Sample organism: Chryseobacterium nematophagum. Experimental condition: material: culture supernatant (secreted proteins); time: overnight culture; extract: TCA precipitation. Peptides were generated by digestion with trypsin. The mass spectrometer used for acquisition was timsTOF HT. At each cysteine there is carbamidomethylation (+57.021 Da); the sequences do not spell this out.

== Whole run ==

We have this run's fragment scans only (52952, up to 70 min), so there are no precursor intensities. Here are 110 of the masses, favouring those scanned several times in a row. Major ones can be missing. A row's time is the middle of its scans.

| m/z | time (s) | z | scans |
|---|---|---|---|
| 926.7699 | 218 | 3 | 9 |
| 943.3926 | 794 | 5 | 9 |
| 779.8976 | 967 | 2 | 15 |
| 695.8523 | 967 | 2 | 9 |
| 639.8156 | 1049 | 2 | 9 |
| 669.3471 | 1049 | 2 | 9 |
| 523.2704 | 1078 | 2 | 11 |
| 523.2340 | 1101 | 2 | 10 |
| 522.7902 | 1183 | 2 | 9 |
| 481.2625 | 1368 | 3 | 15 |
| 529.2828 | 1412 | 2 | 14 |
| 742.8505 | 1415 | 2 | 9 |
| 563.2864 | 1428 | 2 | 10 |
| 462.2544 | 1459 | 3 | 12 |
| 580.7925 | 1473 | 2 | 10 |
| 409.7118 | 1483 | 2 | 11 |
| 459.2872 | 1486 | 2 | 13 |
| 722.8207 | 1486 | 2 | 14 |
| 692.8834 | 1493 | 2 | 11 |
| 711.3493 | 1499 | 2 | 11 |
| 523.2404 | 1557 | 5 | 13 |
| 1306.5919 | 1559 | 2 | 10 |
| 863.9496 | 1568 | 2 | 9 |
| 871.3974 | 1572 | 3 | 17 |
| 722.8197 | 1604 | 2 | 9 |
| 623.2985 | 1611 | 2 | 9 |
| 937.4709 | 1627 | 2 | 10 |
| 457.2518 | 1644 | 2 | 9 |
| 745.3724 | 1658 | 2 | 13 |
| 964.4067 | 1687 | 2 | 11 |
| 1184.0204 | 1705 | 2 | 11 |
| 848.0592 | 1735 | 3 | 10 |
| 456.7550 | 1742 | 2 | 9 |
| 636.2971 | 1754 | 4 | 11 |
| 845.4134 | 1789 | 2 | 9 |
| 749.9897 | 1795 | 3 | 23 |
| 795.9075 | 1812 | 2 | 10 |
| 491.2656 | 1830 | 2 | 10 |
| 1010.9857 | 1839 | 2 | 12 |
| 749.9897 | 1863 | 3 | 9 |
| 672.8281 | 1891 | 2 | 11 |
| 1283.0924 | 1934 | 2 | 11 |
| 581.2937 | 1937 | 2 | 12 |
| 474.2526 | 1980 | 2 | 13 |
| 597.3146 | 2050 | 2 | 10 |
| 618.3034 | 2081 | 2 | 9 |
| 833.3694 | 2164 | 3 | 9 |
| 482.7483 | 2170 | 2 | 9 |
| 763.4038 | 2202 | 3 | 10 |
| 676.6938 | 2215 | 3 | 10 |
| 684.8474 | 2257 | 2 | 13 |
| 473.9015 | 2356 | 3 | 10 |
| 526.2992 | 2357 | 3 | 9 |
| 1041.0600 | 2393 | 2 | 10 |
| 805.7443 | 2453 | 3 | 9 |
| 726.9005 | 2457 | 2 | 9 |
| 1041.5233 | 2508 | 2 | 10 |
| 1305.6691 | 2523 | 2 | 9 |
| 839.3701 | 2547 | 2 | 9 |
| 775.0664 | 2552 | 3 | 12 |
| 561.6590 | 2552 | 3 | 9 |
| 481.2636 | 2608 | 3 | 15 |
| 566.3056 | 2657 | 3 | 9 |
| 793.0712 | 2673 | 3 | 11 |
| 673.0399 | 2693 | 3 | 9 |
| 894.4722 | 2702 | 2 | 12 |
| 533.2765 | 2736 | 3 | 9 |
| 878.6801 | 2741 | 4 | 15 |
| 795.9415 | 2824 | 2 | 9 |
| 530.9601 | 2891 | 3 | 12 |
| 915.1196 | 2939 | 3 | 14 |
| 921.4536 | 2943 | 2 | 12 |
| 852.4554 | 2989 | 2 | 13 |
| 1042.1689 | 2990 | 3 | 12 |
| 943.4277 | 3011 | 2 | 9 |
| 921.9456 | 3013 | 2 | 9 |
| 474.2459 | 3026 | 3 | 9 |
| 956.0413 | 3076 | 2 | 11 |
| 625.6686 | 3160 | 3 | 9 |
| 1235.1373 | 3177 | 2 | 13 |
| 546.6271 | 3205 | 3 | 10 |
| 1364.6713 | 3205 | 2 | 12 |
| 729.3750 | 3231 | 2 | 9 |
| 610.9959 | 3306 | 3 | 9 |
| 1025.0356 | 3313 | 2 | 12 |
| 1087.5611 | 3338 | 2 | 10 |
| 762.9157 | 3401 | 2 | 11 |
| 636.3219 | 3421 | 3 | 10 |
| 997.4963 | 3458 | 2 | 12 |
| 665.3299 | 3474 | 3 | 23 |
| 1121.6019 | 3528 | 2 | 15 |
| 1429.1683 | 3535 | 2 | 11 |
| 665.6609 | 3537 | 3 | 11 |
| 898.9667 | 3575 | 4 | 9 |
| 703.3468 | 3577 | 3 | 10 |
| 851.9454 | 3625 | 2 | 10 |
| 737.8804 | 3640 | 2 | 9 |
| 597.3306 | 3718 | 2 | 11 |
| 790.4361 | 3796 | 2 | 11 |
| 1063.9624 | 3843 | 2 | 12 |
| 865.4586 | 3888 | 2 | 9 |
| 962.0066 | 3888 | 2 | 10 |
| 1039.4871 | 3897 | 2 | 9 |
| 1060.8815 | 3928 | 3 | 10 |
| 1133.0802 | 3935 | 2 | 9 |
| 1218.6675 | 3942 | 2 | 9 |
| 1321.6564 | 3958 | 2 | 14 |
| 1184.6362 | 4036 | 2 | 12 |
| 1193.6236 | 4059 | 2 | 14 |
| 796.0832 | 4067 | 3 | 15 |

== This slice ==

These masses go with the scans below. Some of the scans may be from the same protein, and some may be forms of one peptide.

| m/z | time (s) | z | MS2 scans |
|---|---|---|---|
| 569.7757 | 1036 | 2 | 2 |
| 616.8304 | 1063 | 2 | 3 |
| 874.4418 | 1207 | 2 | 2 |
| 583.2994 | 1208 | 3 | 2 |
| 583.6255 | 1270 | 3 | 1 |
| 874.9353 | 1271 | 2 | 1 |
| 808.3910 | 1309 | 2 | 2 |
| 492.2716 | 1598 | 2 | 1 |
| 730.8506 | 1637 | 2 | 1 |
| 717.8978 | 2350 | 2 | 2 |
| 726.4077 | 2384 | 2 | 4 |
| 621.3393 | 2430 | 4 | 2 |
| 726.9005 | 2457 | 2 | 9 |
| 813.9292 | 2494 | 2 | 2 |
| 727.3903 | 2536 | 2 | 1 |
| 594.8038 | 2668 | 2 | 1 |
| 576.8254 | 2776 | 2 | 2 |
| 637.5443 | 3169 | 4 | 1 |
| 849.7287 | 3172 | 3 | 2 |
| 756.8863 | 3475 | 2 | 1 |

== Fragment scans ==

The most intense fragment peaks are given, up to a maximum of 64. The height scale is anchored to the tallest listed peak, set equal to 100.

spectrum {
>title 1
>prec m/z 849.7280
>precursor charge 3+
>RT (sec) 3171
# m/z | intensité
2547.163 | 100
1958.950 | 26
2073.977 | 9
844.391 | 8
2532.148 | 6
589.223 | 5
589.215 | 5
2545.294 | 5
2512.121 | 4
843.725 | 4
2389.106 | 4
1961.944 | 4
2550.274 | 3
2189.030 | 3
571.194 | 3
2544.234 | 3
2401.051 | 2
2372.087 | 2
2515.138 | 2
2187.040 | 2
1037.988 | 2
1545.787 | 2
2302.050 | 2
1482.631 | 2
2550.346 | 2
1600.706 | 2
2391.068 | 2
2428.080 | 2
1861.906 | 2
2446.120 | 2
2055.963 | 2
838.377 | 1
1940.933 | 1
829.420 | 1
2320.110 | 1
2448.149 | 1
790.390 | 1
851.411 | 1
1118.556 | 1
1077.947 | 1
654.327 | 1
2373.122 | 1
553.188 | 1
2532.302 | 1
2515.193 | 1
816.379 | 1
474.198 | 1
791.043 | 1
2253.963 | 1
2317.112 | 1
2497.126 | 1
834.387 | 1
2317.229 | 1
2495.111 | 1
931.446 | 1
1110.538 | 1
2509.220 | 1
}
Best candidate: TGSNNDPSDNTGLAHYLEHMVFK
Estimated confidence: almost certain, 99%
Source protein: Insulinase family protein (D1632_00705, A0A3M7LG34)
Identified fragments:
mz,ion
474.198,b5
589.223,b6
790.390,y6
843.725,prec-H2O(3+)
931.446,y16(2+)
1077.947,b20(2+)
1545.787,y13
1861.906,y16
1940.933,y17-H2O
1958.950,y17
2055.963,y18-H2O
2073.977,y18
2253.963,b21
2302.050,y20
2372.087,y21-NH3
2389.106,y21
2401.051,b22
2428.080,y22-H2O
2446.120,y22
2547.163,prec

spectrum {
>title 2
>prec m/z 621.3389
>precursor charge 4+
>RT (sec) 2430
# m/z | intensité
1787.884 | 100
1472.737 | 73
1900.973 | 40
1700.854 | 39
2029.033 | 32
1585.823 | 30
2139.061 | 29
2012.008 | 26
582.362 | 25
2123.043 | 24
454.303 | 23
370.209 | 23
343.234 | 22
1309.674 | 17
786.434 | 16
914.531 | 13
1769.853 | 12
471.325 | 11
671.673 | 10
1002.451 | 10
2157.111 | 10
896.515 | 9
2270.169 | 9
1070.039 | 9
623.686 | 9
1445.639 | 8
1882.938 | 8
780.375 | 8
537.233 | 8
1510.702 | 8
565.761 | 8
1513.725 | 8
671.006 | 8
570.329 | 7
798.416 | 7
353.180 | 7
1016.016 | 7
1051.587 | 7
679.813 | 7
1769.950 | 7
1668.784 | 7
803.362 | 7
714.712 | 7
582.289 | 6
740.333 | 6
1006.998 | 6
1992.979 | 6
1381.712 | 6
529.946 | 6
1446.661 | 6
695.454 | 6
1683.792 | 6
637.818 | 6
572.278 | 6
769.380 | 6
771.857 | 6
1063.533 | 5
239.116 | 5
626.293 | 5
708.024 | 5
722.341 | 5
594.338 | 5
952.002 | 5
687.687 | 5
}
Best candidate: VLLQQISDLYEEHKAEKDPVK
Estimated confidence: almost certain, 99%
Source protein: Insulinase family protein (D1632_00705, A0A3M7LG34)
Identified fragments:
mz,ion
343.234,y3
370.209,internal LQQ
454.303,b4
582.362,b5
786.434,y7
896.515,y8-H2O
914.531,y8
1051.587,y9
1070.039,y18-H2O(2+)
1309.674,y11
1472.737,y12
1585.823,y13
1700.854,y14
1787.884,y15
1882.938,y16-H2O
1900.973,y16
2012.008,y17-NH3
2029.033,y17
2139.061,y18-H2O
2270.169,y19

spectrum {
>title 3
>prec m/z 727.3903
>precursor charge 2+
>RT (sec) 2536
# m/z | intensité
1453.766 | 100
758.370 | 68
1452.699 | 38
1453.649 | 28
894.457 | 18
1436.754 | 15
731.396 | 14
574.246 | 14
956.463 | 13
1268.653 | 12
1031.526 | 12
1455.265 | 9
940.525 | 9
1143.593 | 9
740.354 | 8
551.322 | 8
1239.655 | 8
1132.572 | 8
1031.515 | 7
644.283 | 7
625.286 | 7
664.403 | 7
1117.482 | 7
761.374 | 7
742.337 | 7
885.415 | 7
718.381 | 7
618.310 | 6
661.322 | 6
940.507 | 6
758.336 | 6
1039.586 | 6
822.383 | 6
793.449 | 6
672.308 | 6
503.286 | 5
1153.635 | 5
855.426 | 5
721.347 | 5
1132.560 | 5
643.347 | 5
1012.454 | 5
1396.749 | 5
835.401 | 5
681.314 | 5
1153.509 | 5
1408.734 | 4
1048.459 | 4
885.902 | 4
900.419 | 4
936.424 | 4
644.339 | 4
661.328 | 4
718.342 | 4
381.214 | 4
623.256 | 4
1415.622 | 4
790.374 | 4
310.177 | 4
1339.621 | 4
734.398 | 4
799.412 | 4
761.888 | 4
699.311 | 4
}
Best candidate: GKN[Deamidated]NVFQ[Deamidated]IGLAYK
Estimated confidence: more likely than not, 75%
Other candidates: GKNN[Deamidated]VFQ[Deamidated]IGLAYK, less likely, 15%
These differ only in where the modification sits.
Source protein: PorT family protein (D1632_11095, A0A3M7LBI4)
Identified fragments, assuming the first:
mz,ion
310.177,y2
381.214,y3
551.322,y5
661.328,b6
664.403,y6
718.381,prec-H2O(2+)
790.374,b7
793.449,y7
940.507,y8
1039.586,y9
1153.635,y10
1268.653,y11
1396.749,y12
1453.766,prec

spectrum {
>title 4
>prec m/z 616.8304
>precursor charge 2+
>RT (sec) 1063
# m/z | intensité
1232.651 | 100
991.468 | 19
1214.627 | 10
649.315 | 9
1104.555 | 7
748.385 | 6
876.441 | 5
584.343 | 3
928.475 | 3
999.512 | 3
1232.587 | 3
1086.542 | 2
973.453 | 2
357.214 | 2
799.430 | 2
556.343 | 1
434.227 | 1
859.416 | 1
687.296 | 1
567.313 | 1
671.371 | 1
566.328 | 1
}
Best candidate: KIDQVSQEASK
Estimated confidence: almost certain, 99%
Source protein: Insulinase family protein (D1632_00705, A0A3M7LG34)
Identified fragments:
mz,ion
357.214,b3
434.227,y4
556.343,a5
566.328,b5-H2O
567.313,b5-NH3
584.343,b5
649.315,y6
671.371,b6
748.385,y7
799.430,b7
859.416,y8-NH3
876.441,y8
928.475,b8
973.453,y9-H2O
991.468,y9
999.512,b9
1086.542,b10
1104.555,y10
1232.651,prec

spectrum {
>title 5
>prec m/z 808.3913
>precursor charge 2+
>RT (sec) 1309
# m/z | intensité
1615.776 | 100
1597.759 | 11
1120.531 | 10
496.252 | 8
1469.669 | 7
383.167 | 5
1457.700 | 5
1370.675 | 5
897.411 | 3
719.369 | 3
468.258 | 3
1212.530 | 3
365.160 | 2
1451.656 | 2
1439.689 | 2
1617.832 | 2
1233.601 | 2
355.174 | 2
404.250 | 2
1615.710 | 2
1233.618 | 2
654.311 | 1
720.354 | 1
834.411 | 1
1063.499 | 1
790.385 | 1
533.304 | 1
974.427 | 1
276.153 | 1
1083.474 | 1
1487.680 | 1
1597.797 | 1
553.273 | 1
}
Best candidate: GTSHLGTQDWEKEK
Estimated confidence: about even, 50%
Other candidates: GTSHIGTQDWEKEK, about even, 50%
These differ only by I and L, which have the same mass.
Source protein: Insulinase family protein (D1632_00705, A0A3M7LG34)
Identified fragments, assuming the first:
mz,ion
276.153,y2
355.174,a4
365.160,b4-H2O
383.167,b4
404.250,y3
468.258,a5
496.252,b5
553.273,b6
654.311,b7
719.369,y5
720.354,y12-H2O(2+)
834.411,y6
897.411,b9
1063.499,y8
1083.474,b10
1120.531,y9
1212.530,b11
1233.618,y10
1370.675,y11
1439.689,y12-H2O
1451.656,b13-H2O
1457.700,y12
1469.669,b13
1615.776,prec

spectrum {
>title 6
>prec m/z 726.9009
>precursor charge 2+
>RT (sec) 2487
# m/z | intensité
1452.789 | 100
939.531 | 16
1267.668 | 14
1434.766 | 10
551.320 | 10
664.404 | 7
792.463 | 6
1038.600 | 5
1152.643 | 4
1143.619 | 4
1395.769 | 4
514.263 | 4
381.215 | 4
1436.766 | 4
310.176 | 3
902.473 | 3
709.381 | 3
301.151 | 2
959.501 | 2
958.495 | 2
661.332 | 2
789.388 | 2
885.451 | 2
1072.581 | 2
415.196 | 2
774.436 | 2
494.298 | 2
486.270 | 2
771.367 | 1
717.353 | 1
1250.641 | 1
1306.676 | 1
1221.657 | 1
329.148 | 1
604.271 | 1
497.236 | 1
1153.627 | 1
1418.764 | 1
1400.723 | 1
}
Best candidate: GKN[Deamidated]NVFQIGLAYK
Estimated confidence: highly likely, 95%
Source protein: PorT family protein (D1632_11095, A0A3M7LBI4)
Identified fragments:
mz,ion
301.151,b3
310.176,y2
329.148,internal N[Deamidated]NV
381.215,y3
415.196,b4
486.270,a5
494.298,y4
497.236,b5-NH3
514.263,b5
551.320,y5
661.332,b6
664.404,y6
789.388,b7
792.463,y7
885.451,b8-NH3
902.473,b8
939.531,y8
959.501,b9
1038.600,y9
1072.581,b10
1143.619,b11
1152.643,y10
1250.641,y11-NH3
1267.668,y11
1306.676,b12
1395.769,y12
1452.789,prec

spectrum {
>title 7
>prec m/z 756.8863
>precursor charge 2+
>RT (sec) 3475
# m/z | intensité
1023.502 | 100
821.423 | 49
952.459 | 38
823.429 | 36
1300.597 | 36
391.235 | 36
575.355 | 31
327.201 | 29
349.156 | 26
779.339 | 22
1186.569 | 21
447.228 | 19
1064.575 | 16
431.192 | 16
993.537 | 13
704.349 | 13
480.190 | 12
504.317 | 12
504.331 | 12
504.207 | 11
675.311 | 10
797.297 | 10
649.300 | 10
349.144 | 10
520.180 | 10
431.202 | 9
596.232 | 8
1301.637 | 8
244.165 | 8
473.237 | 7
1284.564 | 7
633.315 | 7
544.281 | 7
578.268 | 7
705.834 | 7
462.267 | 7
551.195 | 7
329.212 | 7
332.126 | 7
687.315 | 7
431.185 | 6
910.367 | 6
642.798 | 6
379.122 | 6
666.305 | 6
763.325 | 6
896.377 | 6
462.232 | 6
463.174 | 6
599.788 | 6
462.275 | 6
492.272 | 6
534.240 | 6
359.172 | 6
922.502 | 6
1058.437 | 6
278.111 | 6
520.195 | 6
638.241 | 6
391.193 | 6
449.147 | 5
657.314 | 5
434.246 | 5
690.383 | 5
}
Best candidate: LVNYAMMDALFPK
Estimated confidence: almost certain, 99%
Source protein: Insulinase family protein (D1632_00705, A0A3M7LG34)
Identified fragments:
mz,ion
244.165,y2
278.111,internal NY
327.201,b3
391.235,y3
473.237,b4-NH3
480.190,internal NYAM
504.317,y4
544.281,b5-NH3
575.355,y5
675.311,b6-NH3
690.383,y6
821.423,y7
952.459,y8
1023.502,y9
1186.569,y10
1300.597,y11

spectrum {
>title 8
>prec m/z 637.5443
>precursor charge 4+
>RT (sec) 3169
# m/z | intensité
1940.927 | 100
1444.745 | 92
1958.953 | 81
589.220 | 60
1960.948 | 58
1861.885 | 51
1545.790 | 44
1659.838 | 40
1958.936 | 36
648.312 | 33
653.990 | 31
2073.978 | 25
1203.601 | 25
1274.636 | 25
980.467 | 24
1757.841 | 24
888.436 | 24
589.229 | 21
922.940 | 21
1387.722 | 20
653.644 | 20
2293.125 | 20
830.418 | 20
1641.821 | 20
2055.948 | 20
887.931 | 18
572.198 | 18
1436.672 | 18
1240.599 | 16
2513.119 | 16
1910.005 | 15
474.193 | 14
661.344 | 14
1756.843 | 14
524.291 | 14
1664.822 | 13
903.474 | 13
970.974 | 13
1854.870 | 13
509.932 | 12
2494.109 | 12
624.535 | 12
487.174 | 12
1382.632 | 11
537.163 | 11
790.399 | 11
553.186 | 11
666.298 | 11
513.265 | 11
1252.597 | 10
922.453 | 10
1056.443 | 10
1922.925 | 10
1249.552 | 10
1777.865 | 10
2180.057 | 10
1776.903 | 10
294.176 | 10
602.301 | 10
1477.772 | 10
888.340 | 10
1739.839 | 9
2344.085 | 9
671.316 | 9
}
The same neutral mass as scan 1, in a different charge state and at about the same time. Shared peaks include that scan's b5, b6, y6, y13, y16, y17 and y18.
Best candidate: TGSNNDPSDNTGLAHYLEHMVFK
Estimated confidence: almost certain, 99%
Source protein: Insulinase family protein (D1632_00705, A0A3M7LG34)
Identified fragments:
mz,ion
294.176,y2
474.193,b5
524.291,y4
572.198,b6-NH3
589.220,b6
602.301,y9(2+)
653.644,y17(3+)
661.344,y5
790.399,y6
830.418,y14(2+)
887.931,y15(2+)
888.340,b9
888.436,y15(2+) 13C
903.474,y7
922.453,y16-H2O(2+)
922.940,y16-NH3(2+)
970.974,y17-H2O(2+)
1203.601,y9
1274.636,y10
1387.722,y11
1444.745,y12
1545.790,y13
1641.821,y14-H2O
1659.838,y14
1756.843,y15-H2O
1757.841,y15-NH3
1861.885,y16
1940.927,y17-H2O
1958.936,y17
2055.948,y18-H2O
2073.978,y18

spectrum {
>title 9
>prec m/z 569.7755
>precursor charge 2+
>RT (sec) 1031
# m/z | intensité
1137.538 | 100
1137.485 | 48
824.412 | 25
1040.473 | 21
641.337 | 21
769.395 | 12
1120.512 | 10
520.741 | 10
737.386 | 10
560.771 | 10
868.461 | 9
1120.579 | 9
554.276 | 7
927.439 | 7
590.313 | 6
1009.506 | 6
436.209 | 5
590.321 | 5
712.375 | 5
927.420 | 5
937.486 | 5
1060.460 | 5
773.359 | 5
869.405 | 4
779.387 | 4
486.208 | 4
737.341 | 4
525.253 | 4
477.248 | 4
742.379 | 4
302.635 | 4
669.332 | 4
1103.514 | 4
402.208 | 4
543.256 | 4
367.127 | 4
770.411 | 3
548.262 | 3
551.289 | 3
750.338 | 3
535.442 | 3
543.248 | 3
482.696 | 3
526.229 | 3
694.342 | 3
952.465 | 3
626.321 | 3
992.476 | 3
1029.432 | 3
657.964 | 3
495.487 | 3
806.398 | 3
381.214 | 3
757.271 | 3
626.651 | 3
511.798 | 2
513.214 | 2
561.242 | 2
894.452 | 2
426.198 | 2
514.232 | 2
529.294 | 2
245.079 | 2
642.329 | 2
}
Best candidate: EGQSFDEAKK
Estimated confidence: highly likely, 90%
Source protein: Insulinase family protein (D1632_00705, A0A3M7LG34)
Identified fragments:
mz,ion
560.771,prec-H2O(2+)
590.313,y5
737.386,y6
806.398,y7-H2O
824.412,y7
952.465,y8
992.476,y9-NH3
1009.506,y9

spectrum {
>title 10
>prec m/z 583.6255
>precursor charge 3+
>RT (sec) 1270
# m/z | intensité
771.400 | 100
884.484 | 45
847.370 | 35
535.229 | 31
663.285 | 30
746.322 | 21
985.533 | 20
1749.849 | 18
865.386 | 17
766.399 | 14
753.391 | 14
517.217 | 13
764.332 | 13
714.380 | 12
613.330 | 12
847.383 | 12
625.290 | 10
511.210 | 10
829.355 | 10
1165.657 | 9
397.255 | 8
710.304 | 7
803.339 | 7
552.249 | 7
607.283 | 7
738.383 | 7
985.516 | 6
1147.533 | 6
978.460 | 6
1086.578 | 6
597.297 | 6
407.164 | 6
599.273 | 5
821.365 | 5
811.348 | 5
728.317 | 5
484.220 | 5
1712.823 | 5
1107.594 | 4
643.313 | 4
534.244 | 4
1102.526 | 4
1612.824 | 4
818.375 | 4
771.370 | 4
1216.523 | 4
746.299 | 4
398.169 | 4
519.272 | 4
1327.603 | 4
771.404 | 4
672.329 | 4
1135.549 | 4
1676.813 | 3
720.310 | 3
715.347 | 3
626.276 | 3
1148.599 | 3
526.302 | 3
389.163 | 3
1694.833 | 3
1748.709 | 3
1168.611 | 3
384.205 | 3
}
Best candidate: HPN[Deamidated]GQQTTIGTSEHLK
Estimated confidence: more likely than not, 80%
Other candidates: HPNGQ[Deamidated]QTTIGTSEHLK, less likely, 5%
These differ only in where the modification sits.
Source protein: Insulinase family protein (D1632_00705, A0A3M7LG34)
Identified fragments, assuming the first:
mz,ion
389.163,b4-H2O
397.255,y3
398.169,internal PN[Deamidated]GQ
407.164,b4
517.217,b5-H2O
526.302,y4
535.229,b5
613.330,y5
663.285,b6
714.380,y6
746.322,b7-H2O
753.391,y7-H2O
764.332,b7
771.400,y7
847.370,b8-H2O
865.386,b8
884.484,y8
978.460,b9
985.533,y9
1086.578,y10

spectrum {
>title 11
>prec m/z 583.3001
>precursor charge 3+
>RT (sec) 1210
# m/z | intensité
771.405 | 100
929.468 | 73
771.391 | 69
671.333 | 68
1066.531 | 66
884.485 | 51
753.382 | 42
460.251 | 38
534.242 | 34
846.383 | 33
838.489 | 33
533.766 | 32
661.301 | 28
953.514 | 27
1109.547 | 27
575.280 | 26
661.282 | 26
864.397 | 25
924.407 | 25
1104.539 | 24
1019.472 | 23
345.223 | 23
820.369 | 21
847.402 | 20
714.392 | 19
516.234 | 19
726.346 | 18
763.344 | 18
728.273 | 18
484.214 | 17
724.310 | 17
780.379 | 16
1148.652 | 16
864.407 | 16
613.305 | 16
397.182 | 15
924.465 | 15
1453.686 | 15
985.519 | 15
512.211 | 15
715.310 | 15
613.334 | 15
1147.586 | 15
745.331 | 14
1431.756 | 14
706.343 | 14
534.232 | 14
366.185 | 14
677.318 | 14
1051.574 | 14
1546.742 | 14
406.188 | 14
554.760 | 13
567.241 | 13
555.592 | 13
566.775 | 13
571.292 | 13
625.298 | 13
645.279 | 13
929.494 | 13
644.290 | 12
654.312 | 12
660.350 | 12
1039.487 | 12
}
Best candidate: HPNGQQTTIGTSEHLK
Estimated confidence: highly likely, 90%
Source protein: Insulinase family protein (D1632_00705, A0A3M7LG34)
Identified fragments:
mz,ion
397.182,internal PNGQ
406.188,b4
516.234,b5-H2O
534.242,b5
613.334,y5
644.290,b6-H2O
645.279,b6-NH3
714.392,y6
745.331,b7-H2O
753.382,y7-H2O
763.344,b7
771.405,y7
846.383,b8-H2O
864.397,b8
884.485,y8
985.519,y9

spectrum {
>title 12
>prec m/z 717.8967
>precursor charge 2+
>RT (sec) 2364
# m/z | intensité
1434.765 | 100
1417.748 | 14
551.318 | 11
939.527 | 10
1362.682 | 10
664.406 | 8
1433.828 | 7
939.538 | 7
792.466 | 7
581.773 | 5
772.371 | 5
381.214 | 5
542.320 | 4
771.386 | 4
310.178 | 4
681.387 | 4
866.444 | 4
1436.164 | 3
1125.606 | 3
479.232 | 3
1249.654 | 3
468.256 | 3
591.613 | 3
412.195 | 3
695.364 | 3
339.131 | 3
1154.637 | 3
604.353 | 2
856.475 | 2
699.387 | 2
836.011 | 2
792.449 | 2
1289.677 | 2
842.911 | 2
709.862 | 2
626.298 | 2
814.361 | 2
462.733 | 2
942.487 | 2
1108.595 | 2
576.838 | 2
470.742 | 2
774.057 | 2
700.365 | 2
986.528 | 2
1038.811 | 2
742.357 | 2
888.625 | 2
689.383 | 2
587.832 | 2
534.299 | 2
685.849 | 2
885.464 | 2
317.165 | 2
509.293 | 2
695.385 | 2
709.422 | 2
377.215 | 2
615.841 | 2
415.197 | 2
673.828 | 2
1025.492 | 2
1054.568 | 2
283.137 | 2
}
Best candidate: GKN[Ammonia-loss]NVFQIGLAYK
Estimated confidence: about even, 40%
Other candidates: GKNN[Ammonia-loss]VFQIGLAYK, less likely, 35%
These differ only in where the modification sits.
Source protein: PorT family protein (D1632_11095, A0A3M7LBI4), if the peptide is right
Identified fragments, assuming the first:
mz,ion
283.137,b3
310.178,y2
381.214,y3
462.733,b9-NH3(2+)
479.232,b5-NH3
534.299,y5-NH3
551.318,y5
626.298,b6-NH3
664.406,y6
689.383,y12(2+)
771.386,b7
792.466,y7
866.444,b8-H2O
939.527,y8
1054.568,b10
1108.595,b11-NH3
1125.606,b11
1249.654,y11

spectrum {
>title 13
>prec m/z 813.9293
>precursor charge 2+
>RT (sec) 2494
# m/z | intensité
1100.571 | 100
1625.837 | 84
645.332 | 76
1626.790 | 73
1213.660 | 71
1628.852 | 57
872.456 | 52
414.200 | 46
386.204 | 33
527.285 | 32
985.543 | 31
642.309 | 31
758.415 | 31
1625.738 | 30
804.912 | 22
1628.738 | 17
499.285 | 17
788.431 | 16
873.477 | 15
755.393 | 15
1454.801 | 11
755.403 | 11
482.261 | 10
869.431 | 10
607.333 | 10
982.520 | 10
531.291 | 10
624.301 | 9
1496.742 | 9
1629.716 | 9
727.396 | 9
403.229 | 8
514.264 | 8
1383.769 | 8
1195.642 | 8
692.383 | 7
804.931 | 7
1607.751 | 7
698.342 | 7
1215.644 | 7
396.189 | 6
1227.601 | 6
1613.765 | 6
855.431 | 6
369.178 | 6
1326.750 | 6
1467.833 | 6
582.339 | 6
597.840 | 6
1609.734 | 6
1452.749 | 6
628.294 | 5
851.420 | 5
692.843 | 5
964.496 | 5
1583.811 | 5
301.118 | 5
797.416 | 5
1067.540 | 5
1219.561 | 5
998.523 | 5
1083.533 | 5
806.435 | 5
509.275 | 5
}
Best candidate: GDAGLIDLNINQQQK
Estimated confidence: almost certain, 99%
Source protein: Insulinase family protein (D1632_00705, A0A3M7LG34)
Identified fragments:
mz,ion
301.118,b4
386.204,y3-NH3
396.189,b5-H2O
403.229,y3
414.200,b5
499.285,a6
509.275,b6-H2O
514.264,y4-NH3
527.285,b6
531.291,y4
607.333,y10(2+)
624.301,b7-H2O
642.309,b7
645.332,y5
692.383,y12(2+)
727.396,a8
755.393,b8
758.415,y6
804.912,prec-H2O(2+)
851.420,b9-H2O
855.431,y7-NH3
869.431,b9
872.456,y7
964.496,b10-H2O
982.520,b10
985.543,y8
1083.533,y9-NH3
1100.571,y9
1195.642,y10-H2O
1213.660,y10
1326.750,y11
1383.769,y12
1454.801,y13

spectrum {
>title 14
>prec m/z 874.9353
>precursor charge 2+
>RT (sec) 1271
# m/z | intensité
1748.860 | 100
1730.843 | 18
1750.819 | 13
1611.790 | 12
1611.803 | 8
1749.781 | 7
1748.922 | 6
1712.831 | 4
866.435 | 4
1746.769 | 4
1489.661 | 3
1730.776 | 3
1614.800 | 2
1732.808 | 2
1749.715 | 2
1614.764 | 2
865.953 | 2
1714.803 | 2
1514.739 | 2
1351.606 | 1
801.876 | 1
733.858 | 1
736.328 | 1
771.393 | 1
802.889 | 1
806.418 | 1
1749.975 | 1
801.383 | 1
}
Best candidate: HPN[Deamidated]GQQTTIGTSEHLK
Estimated confidence: about even, 50%
Other candidates: HPNGQQ[Deamidated]TTIGTSEHLK, less likely, 15%; HPNGQ[Deamidated]QTTIGTSEHLK, less likely, 15%
These differ only in where the modification sits.
Source protein: Insulinase family protein (D1632_00705, A0A3M7LG34), if the peptide is right
Identified fragments, assuming the first:
mz,ion
736.328,b14-H2O(2+)
771.393,y7
801.876,b15(2+)
1489.661,b14
1514.739,y14
1611.803,y15
1748.860,prec

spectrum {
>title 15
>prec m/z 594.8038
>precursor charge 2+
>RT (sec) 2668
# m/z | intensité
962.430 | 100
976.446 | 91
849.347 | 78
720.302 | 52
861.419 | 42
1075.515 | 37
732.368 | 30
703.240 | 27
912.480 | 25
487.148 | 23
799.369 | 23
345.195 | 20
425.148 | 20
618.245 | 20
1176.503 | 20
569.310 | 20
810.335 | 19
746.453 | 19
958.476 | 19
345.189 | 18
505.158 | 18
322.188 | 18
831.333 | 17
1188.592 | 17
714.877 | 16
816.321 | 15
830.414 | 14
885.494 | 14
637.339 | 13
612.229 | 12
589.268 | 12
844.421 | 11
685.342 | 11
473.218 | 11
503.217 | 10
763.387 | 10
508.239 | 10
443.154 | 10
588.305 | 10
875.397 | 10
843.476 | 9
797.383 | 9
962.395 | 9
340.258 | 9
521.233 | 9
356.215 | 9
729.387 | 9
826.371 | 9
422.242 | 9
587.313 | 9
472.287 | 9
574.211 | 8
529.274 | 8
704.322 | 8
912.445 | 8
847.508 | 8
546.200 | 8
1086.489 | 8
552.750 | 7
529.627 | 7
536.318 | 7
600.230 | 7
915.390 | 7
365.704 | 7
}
Best candidate: LVDEYFGAFK
Estimated confidence: almost certain, 99%
Source protein: Insulinase family protein (D1632_00705, A0A3M7LG34)
Identified fragments:
mz,ion
422.242,y4
569.310,y5
861.419,y7
976.446,y8
1075.515,y9
1188.592,prec

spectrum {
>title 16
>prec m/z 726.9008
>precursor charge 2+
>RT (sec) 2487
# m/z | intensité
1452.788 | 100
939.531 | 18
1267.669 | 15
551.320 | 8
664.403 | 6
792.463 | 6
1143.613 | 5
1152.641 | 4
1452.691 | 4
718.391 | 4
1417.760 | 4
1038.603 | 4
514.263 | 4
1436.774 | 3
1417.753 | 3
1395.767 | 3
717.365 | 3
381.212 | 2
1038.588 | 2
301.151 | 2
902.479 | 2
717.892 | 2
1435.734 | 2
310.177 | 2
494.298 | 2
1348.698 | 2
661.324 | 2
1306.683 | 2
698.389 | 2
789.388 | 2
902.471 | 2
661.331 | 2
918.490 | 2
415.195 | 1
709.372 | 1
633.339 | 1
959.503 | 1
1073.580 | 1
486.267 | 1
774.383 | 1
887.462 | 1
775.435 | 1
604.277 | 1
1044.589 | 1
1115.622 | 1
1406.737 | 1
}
Same precursor as scan 6 and at about the same time. Shared peaks include scan 6's y5, y6, y7, y8, y9, y10, y11 and y12.
Best candidate: GKN[Deamidated]NVFQIGLAYK
Estimated confidence: almost certain, 99%
Source protein: PorT family protein (D1632_11095, A0A3M7LBI4)
Identified fragments:
mz,ion
301.151,b3
310.177,y2
381.212,y3
415.195,b4
486.267,a5
494.298,y4
514.263,b5
551.320,y5
633.339,a6
661.331,b6
664.403,y6
698.389,y12(2+)
717.892,prec-H2O(2+)
718.391,prec-NH3(2+)
775.435,y7-NH3
789.388,b7
792.463,y7
902.471,b8
939.531,y8
959.503,b9
1038.603,y9
1115.622,a11
1143.613,b11
1152.641,y10
1267.669,y11
1306.683,b12
1395.767,y12
1452.788,prec

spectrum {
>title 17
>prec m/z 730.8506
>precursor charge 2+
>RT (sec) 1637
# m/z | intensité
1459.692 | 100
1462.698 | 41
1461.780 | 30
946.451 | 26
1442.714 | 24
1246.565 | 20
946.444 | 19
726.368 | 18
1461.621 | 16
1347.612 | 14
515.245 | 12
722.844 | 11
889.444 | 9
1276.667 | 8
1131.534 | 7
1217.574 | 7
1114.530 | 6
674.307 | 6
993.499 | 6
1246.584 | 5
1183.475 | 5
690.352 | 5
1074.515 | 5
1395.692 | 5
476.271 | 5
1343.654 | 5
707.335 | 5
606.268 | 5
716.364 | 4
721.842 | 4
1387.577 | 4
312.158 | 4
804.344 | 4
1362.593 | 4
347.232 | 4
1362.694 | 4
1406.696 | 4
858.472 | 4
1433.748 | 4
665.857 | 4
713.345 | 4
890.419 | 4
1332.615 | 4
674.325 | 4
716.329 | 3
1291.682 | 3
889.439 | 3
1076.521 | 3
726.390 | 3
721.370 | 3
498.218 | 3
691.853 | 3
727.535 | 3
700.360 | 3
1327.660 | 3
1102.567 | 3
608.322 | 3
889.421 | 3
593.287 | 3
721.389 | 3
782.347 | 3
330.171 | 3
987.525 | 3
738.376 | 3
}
Best candidate: LTDGQGYSYETVK
Estimated confidence: almost certain, 99%
Source protein: Insulinase family protein (D1632_00705, A0A3M7LG34)
Identified fragments:
mz,ion
312.158,b3-H2O
330.171,b3
347.232,y3
476.271,y4
498.218,b5-NH3
515.245,b5
674.307,y12(2+)
721.842,prec-H2O(2+)
726.368,y6
804.344,b8-H2O
889.421,y7
946.451,y8
1074.515,y9
1131.534,y10
1246.565,y11
1347.612,y12

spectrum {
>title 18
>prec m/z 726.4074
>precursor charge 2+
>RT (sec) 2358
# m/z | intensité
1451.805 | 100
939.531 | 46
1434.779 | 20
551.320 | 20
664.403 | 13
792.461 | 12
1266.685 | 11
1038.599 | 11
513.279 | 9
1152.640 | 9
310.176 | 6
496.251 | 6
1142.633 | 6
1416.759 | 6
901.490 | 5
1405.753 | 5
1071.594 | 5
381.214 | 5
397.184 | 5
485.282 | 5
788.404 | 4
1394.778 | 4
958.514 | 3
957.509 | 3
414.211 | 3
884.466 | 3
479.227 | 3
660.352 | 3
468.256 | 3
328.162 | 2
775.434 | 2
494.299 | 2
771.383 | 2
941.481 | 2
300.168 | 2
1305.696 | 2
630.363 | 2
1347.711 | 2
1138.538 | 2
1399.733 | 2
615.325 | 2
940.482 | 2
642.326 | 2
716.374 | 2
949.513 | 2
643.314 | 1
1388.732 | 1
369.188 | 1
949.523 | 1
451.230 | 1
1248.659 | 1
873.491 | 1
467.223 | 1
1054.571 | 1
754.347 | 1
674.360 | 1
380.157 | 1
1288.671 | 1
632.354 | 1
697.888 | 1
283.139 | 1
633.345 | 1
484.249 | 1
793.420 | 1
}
Relative to scan 16, this peptide measures about 0.99 Da lighter. The peaks in common include scan 16's y3, y4, y5, y6, y7, y8, y9 and y10. Moved by the same mass: scan 16's b3 to 300.168, b4 to 414.211, b5 to 513.279, b6 to 660.352, b7 to 788.404.
Best candidate: GKNNVFQIGLAYK
Estimated confidence: almost certain, 99%
Source protein: PorT family protein (D1632_11095, A0A3M7LBI4)
Identified fragments:
mz,ion
283.139,b3-NH3
300.168,b3
310.176,y2
328.162,internal NNV
381.214,y3
397.184,b4-NH3
414.211,b4
485.282,a5
494.299,y4
496.251,b5-NH3
513.279,b5
551.320,y5
632.354,a6
643.314,b6-NH3
660.352,b6
664.403,y6
697.888,y12(2+)
771.383,b7-NH3
775.434,y7-NH3
788.404,b7
792.461,y7
873.491,a8
884.466,b8-NH3
901.490,b8
939.531,y8
941.481,b9-NH3
958.514,b9
1038.599,y9
1054.571,b10-NH3
1071.594,b10
1142.633,b11
1152.640,y10
1266.685,y11
1288.671,b12-NH3
1305.696,b12
1394.778,y12
1451.805,prec

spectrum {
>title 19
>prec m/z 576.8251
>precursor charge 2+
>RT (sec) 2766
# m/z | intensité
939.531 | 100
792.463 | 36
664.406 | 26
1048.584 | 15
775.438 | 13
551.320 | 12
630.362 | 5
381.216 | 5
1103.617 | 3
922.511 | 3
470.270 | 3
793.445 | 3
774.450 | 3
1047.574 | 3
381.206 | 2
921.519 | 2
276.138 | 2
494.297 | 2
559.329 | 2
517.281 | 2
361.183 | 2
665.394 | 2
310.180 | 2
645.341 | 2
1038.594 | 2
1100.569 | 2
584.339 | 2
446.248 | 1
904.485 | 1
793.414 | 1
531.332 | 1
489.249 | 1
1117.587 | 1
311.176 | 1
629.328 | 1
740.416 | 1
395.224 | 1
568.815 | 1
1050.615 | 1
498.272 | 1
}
Against scan 18, the neutral mass is about 299.16 Da lighter. The peaks in common include that scan's y2, y3, y4, y5, y6, y7, y8 and y9. Shifted by that mass: that scan's b6 to 361.183 (b3 here), b7 to 489.249 (b4 here).
Best candidate: NVFQIGLAYK
Estimated confidence: almost certain, 99%
Source protein: PorT family protein (D1632_11095, A0A3M7LBI4)
Identified fragments:
mz,ion
310.180,y2
361.183,b3
381.216,y3
470.270,y8(2+)
489.249,b4
494.297,y4
551.320,y5
664.406,y6
775.438,y7-NH3
792.463,y7
922.511,y8-NH3
939.531,y8
1038.594,y9

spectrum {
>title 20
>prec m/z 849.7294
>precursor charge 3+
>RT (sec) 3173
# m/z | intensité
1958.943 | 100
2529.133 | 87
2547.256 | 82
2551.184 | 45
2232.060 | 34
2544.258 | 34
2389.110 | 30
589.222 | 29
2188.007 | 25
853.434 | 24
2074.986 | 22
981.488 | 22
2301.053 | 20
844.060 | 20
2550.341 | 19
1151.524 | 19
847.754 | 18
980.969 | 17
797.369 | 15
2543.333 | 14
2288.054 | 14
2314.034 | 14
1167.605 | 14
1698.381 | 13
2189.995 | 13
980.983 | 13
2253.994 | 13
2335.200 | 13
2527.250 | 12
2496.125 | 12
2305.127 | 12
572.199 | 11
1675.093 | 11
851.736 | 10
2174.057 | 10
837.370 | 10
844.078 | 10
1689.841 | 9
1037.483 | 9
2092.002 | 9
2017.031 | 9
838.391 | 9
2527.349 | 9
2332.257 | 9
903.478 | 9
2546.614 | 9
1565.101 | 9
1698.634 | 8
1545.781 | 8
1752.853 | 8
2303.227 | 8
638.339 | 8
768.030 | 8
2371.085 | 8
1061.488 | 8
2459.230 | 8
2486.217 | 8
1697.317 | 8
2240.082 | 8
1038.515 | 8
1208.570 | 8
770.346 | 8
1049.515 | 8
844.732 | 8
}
The same precursor as scan 1 and at about the same time. The peaks in common include scan 1's b6, b21, y13, y17 and y21.
Best candidate: TGSNNDPSDNTGLAHYLEHMVFK
Estimated confidence: highly likely, 90%
Source protein: Insulinase family protein (D1632_00705, A0A3M7LG34)
Identified fragments:
mz,ion
572.199,b6-NH3
589.222,b6
844.060,prec-NH3(3+)
903.478,y7
1037.483,y18(2+)
1049.515,y8-NH3
1151.524,y20(2+)
1545.781,y13
1958.943,y17
2188.007,y19
2253.994,b21
2371.085,y21-H2O
2389.110,y21

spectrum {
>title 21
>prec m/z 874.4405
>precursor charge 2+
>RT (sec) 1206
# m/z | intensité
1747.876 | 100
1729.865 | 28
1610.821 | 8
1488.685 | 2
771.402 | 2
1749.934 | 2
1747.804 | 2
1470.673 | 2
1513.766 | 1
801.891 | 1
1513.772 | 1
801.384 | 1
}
Best candidate: HPNGQQTTIGTSEHLK
Estimated confidence: highly likely, 90%
Source protein: Insulinase family protein (D1632_00705, A0A3M7LG34)
Identified fragments:
mz,ion
771.402,y7
801.384,b15(2+)
801.891,b15(2+) 13C
1470.673,b14-H2O
1488.685,b14
1513.766,y14
1610.821,y15
1747.876,prec

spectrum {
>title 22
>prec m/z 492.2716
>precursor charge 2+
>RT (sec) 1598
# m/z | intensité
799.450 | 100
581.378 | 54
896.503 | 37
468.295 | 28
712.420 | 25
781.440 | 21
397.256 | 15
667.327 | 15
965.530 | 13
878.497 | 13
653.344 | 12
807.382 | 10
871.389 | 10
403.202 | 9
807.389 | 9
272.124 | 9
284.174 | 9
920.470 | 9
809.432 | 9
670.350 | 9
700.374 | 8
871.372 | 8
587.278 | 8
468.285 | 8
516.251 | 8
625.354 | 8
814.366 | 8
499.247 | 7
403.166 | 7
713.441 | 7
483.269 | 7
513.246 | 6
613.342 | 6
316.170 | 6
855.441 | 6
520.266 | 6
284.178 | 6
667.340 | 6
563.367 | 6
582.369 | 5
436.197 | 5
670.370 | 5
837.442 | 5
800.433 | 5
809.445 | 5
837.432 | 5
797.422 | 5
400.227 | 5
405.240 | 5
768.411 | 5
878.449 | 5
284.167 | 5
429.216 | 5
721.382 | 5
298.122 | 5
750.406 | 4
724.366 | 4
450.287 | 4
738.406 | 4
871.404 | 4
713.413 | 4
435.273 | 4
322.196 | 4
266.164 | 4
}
Best candidate: SPSMLAIHK
Estimated confidence: almost certain, 99%
Source protein: Insulinase family protein (D1632_00705, A0A3M7LG34)
Identified fragments:
mz,ion
266.164,y2-H2O
272.124,b3
284.174,y2
316.170,internal MLA
397.256,y3
400.227,y7(2+)
403.166,b4
403.202,internal SMLA
429.216,internal PSML
435.273,internal LAIH
468.295,y4
483.269,prec-H2O(2+)
516.251,b5
581.378,y5
587.278,b6
613.342,internal PSMLAI
700.374,b7
712.420,y6
781.440,y7-H2O
799.450,y7
809.432,a8
837.432,b8
878.497,y8-H2O
896.503,y8

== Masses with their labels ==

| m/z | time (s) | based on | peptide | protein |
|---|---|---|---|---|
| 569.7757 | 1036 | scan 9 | EGQSFDEAKK | Insulinase family protein (A0A3M7LG34) |
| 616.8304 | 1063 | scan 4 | KIDQVSQEASK | Insulinase family protein (A0A3M7LG34) |
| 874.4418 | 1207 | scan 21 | HPNGQQTTIGTSEHLK | Insulinase family protein (A0A3M7LG34) |
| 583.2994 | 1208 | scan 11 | HPNGQQTTIGTSEHLK | Insulinase family protein (A0A3M7LG34) |
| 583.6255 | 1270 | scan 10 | HPN[Deamidated]GQQTTIGTSEHLK (site uncertain) | Insulinase family protein (A0A3M7LG34) |
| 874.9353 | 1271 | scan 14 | HPN[Deamidated]GQQTTIGTSEHLK (only a guess) | Insulinase family protein (A0A3M7LG34), if the peptide is right |
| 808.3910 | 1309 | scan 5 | GTSHLGTQDWEKEK (I or L uncertain) | Insulinase family protein (A0A3M7LG34) |
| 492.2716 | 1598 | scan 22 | SPSMLAIHK | Insulinase family protein (A0A3M7LG34) |
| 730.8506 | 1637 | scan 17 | LTDGQGYSYETVK | Insulinase family protein (A0A3M7LG34) |
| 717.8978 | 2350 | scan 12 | GKN[Ammonia-loss]NVFQIGLAYK (only a guess) | PorT family protein (A0A3M7LBI4), if the peptide is right |
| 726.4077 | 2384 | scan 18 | GKNNVFQIGLAYK | PorT family protein (A0A3M7LBI4) |
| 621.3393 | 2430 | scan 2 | VLLQQISDLYEEHKAEKDPVK | Insulinase family protein (A0A3M7LG34) |
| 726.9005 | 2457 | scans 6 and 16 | GKN[Deamidated]NVFQIGLAYK | PorT family protein (A0A3M7LBI4) |
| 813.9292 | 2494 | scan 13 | GDAGLIDLNINQQQK | Insulinase family protein (A0A3M7LG34) |
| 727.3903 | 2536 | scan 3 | GKN[Deamidated]NVFQ[Deamidated]IGLAYK (site uncertain) | PorT family protein (A0A3M7LBI4) |
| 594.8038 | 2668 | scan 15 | LVDEYFGAFK | Insulinase family protein (A0A3M7LG34) |
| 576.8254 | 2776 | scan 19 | NVFQIGLAYK | PorT family protein (A0A3M7LBI4) |
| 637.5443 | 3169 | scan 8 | TGSNNDPSDNTGLAHYLEHMVFK | Insulinase family protein (A0A3M7LG34) |
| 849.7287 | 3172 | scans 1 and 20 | TGSNNDPSDNTGLAHYLEHMVFK | Insulinase family protein (A0A3M7LG34) |
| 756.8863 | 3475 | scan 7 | LVNYAMMDALFPK | Insulinase family protein (A0A3M7LG34) |

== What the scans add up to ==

- Scans 1, 2, 4, 5, 7, 8, 9, 10, 11, 13, 15, 17, 20, 21 and 22: 11 peptides of Insulinase family protein (D1632_00705, A0A3M7LG34). These scans cover residues 26-38, 74-131, 138-148, 227-264, 291-300, 359-373 and 398-407 of its 970 residues. Scan 14 may belong here too.
- Scans 3, 6, 16, 18 and 19: 2 peptides of PorT family protein (D1632_11095, A0A3M7LBI4). These scans cover residues 184-196 of its 198 residues. Scan 12 may belong here too.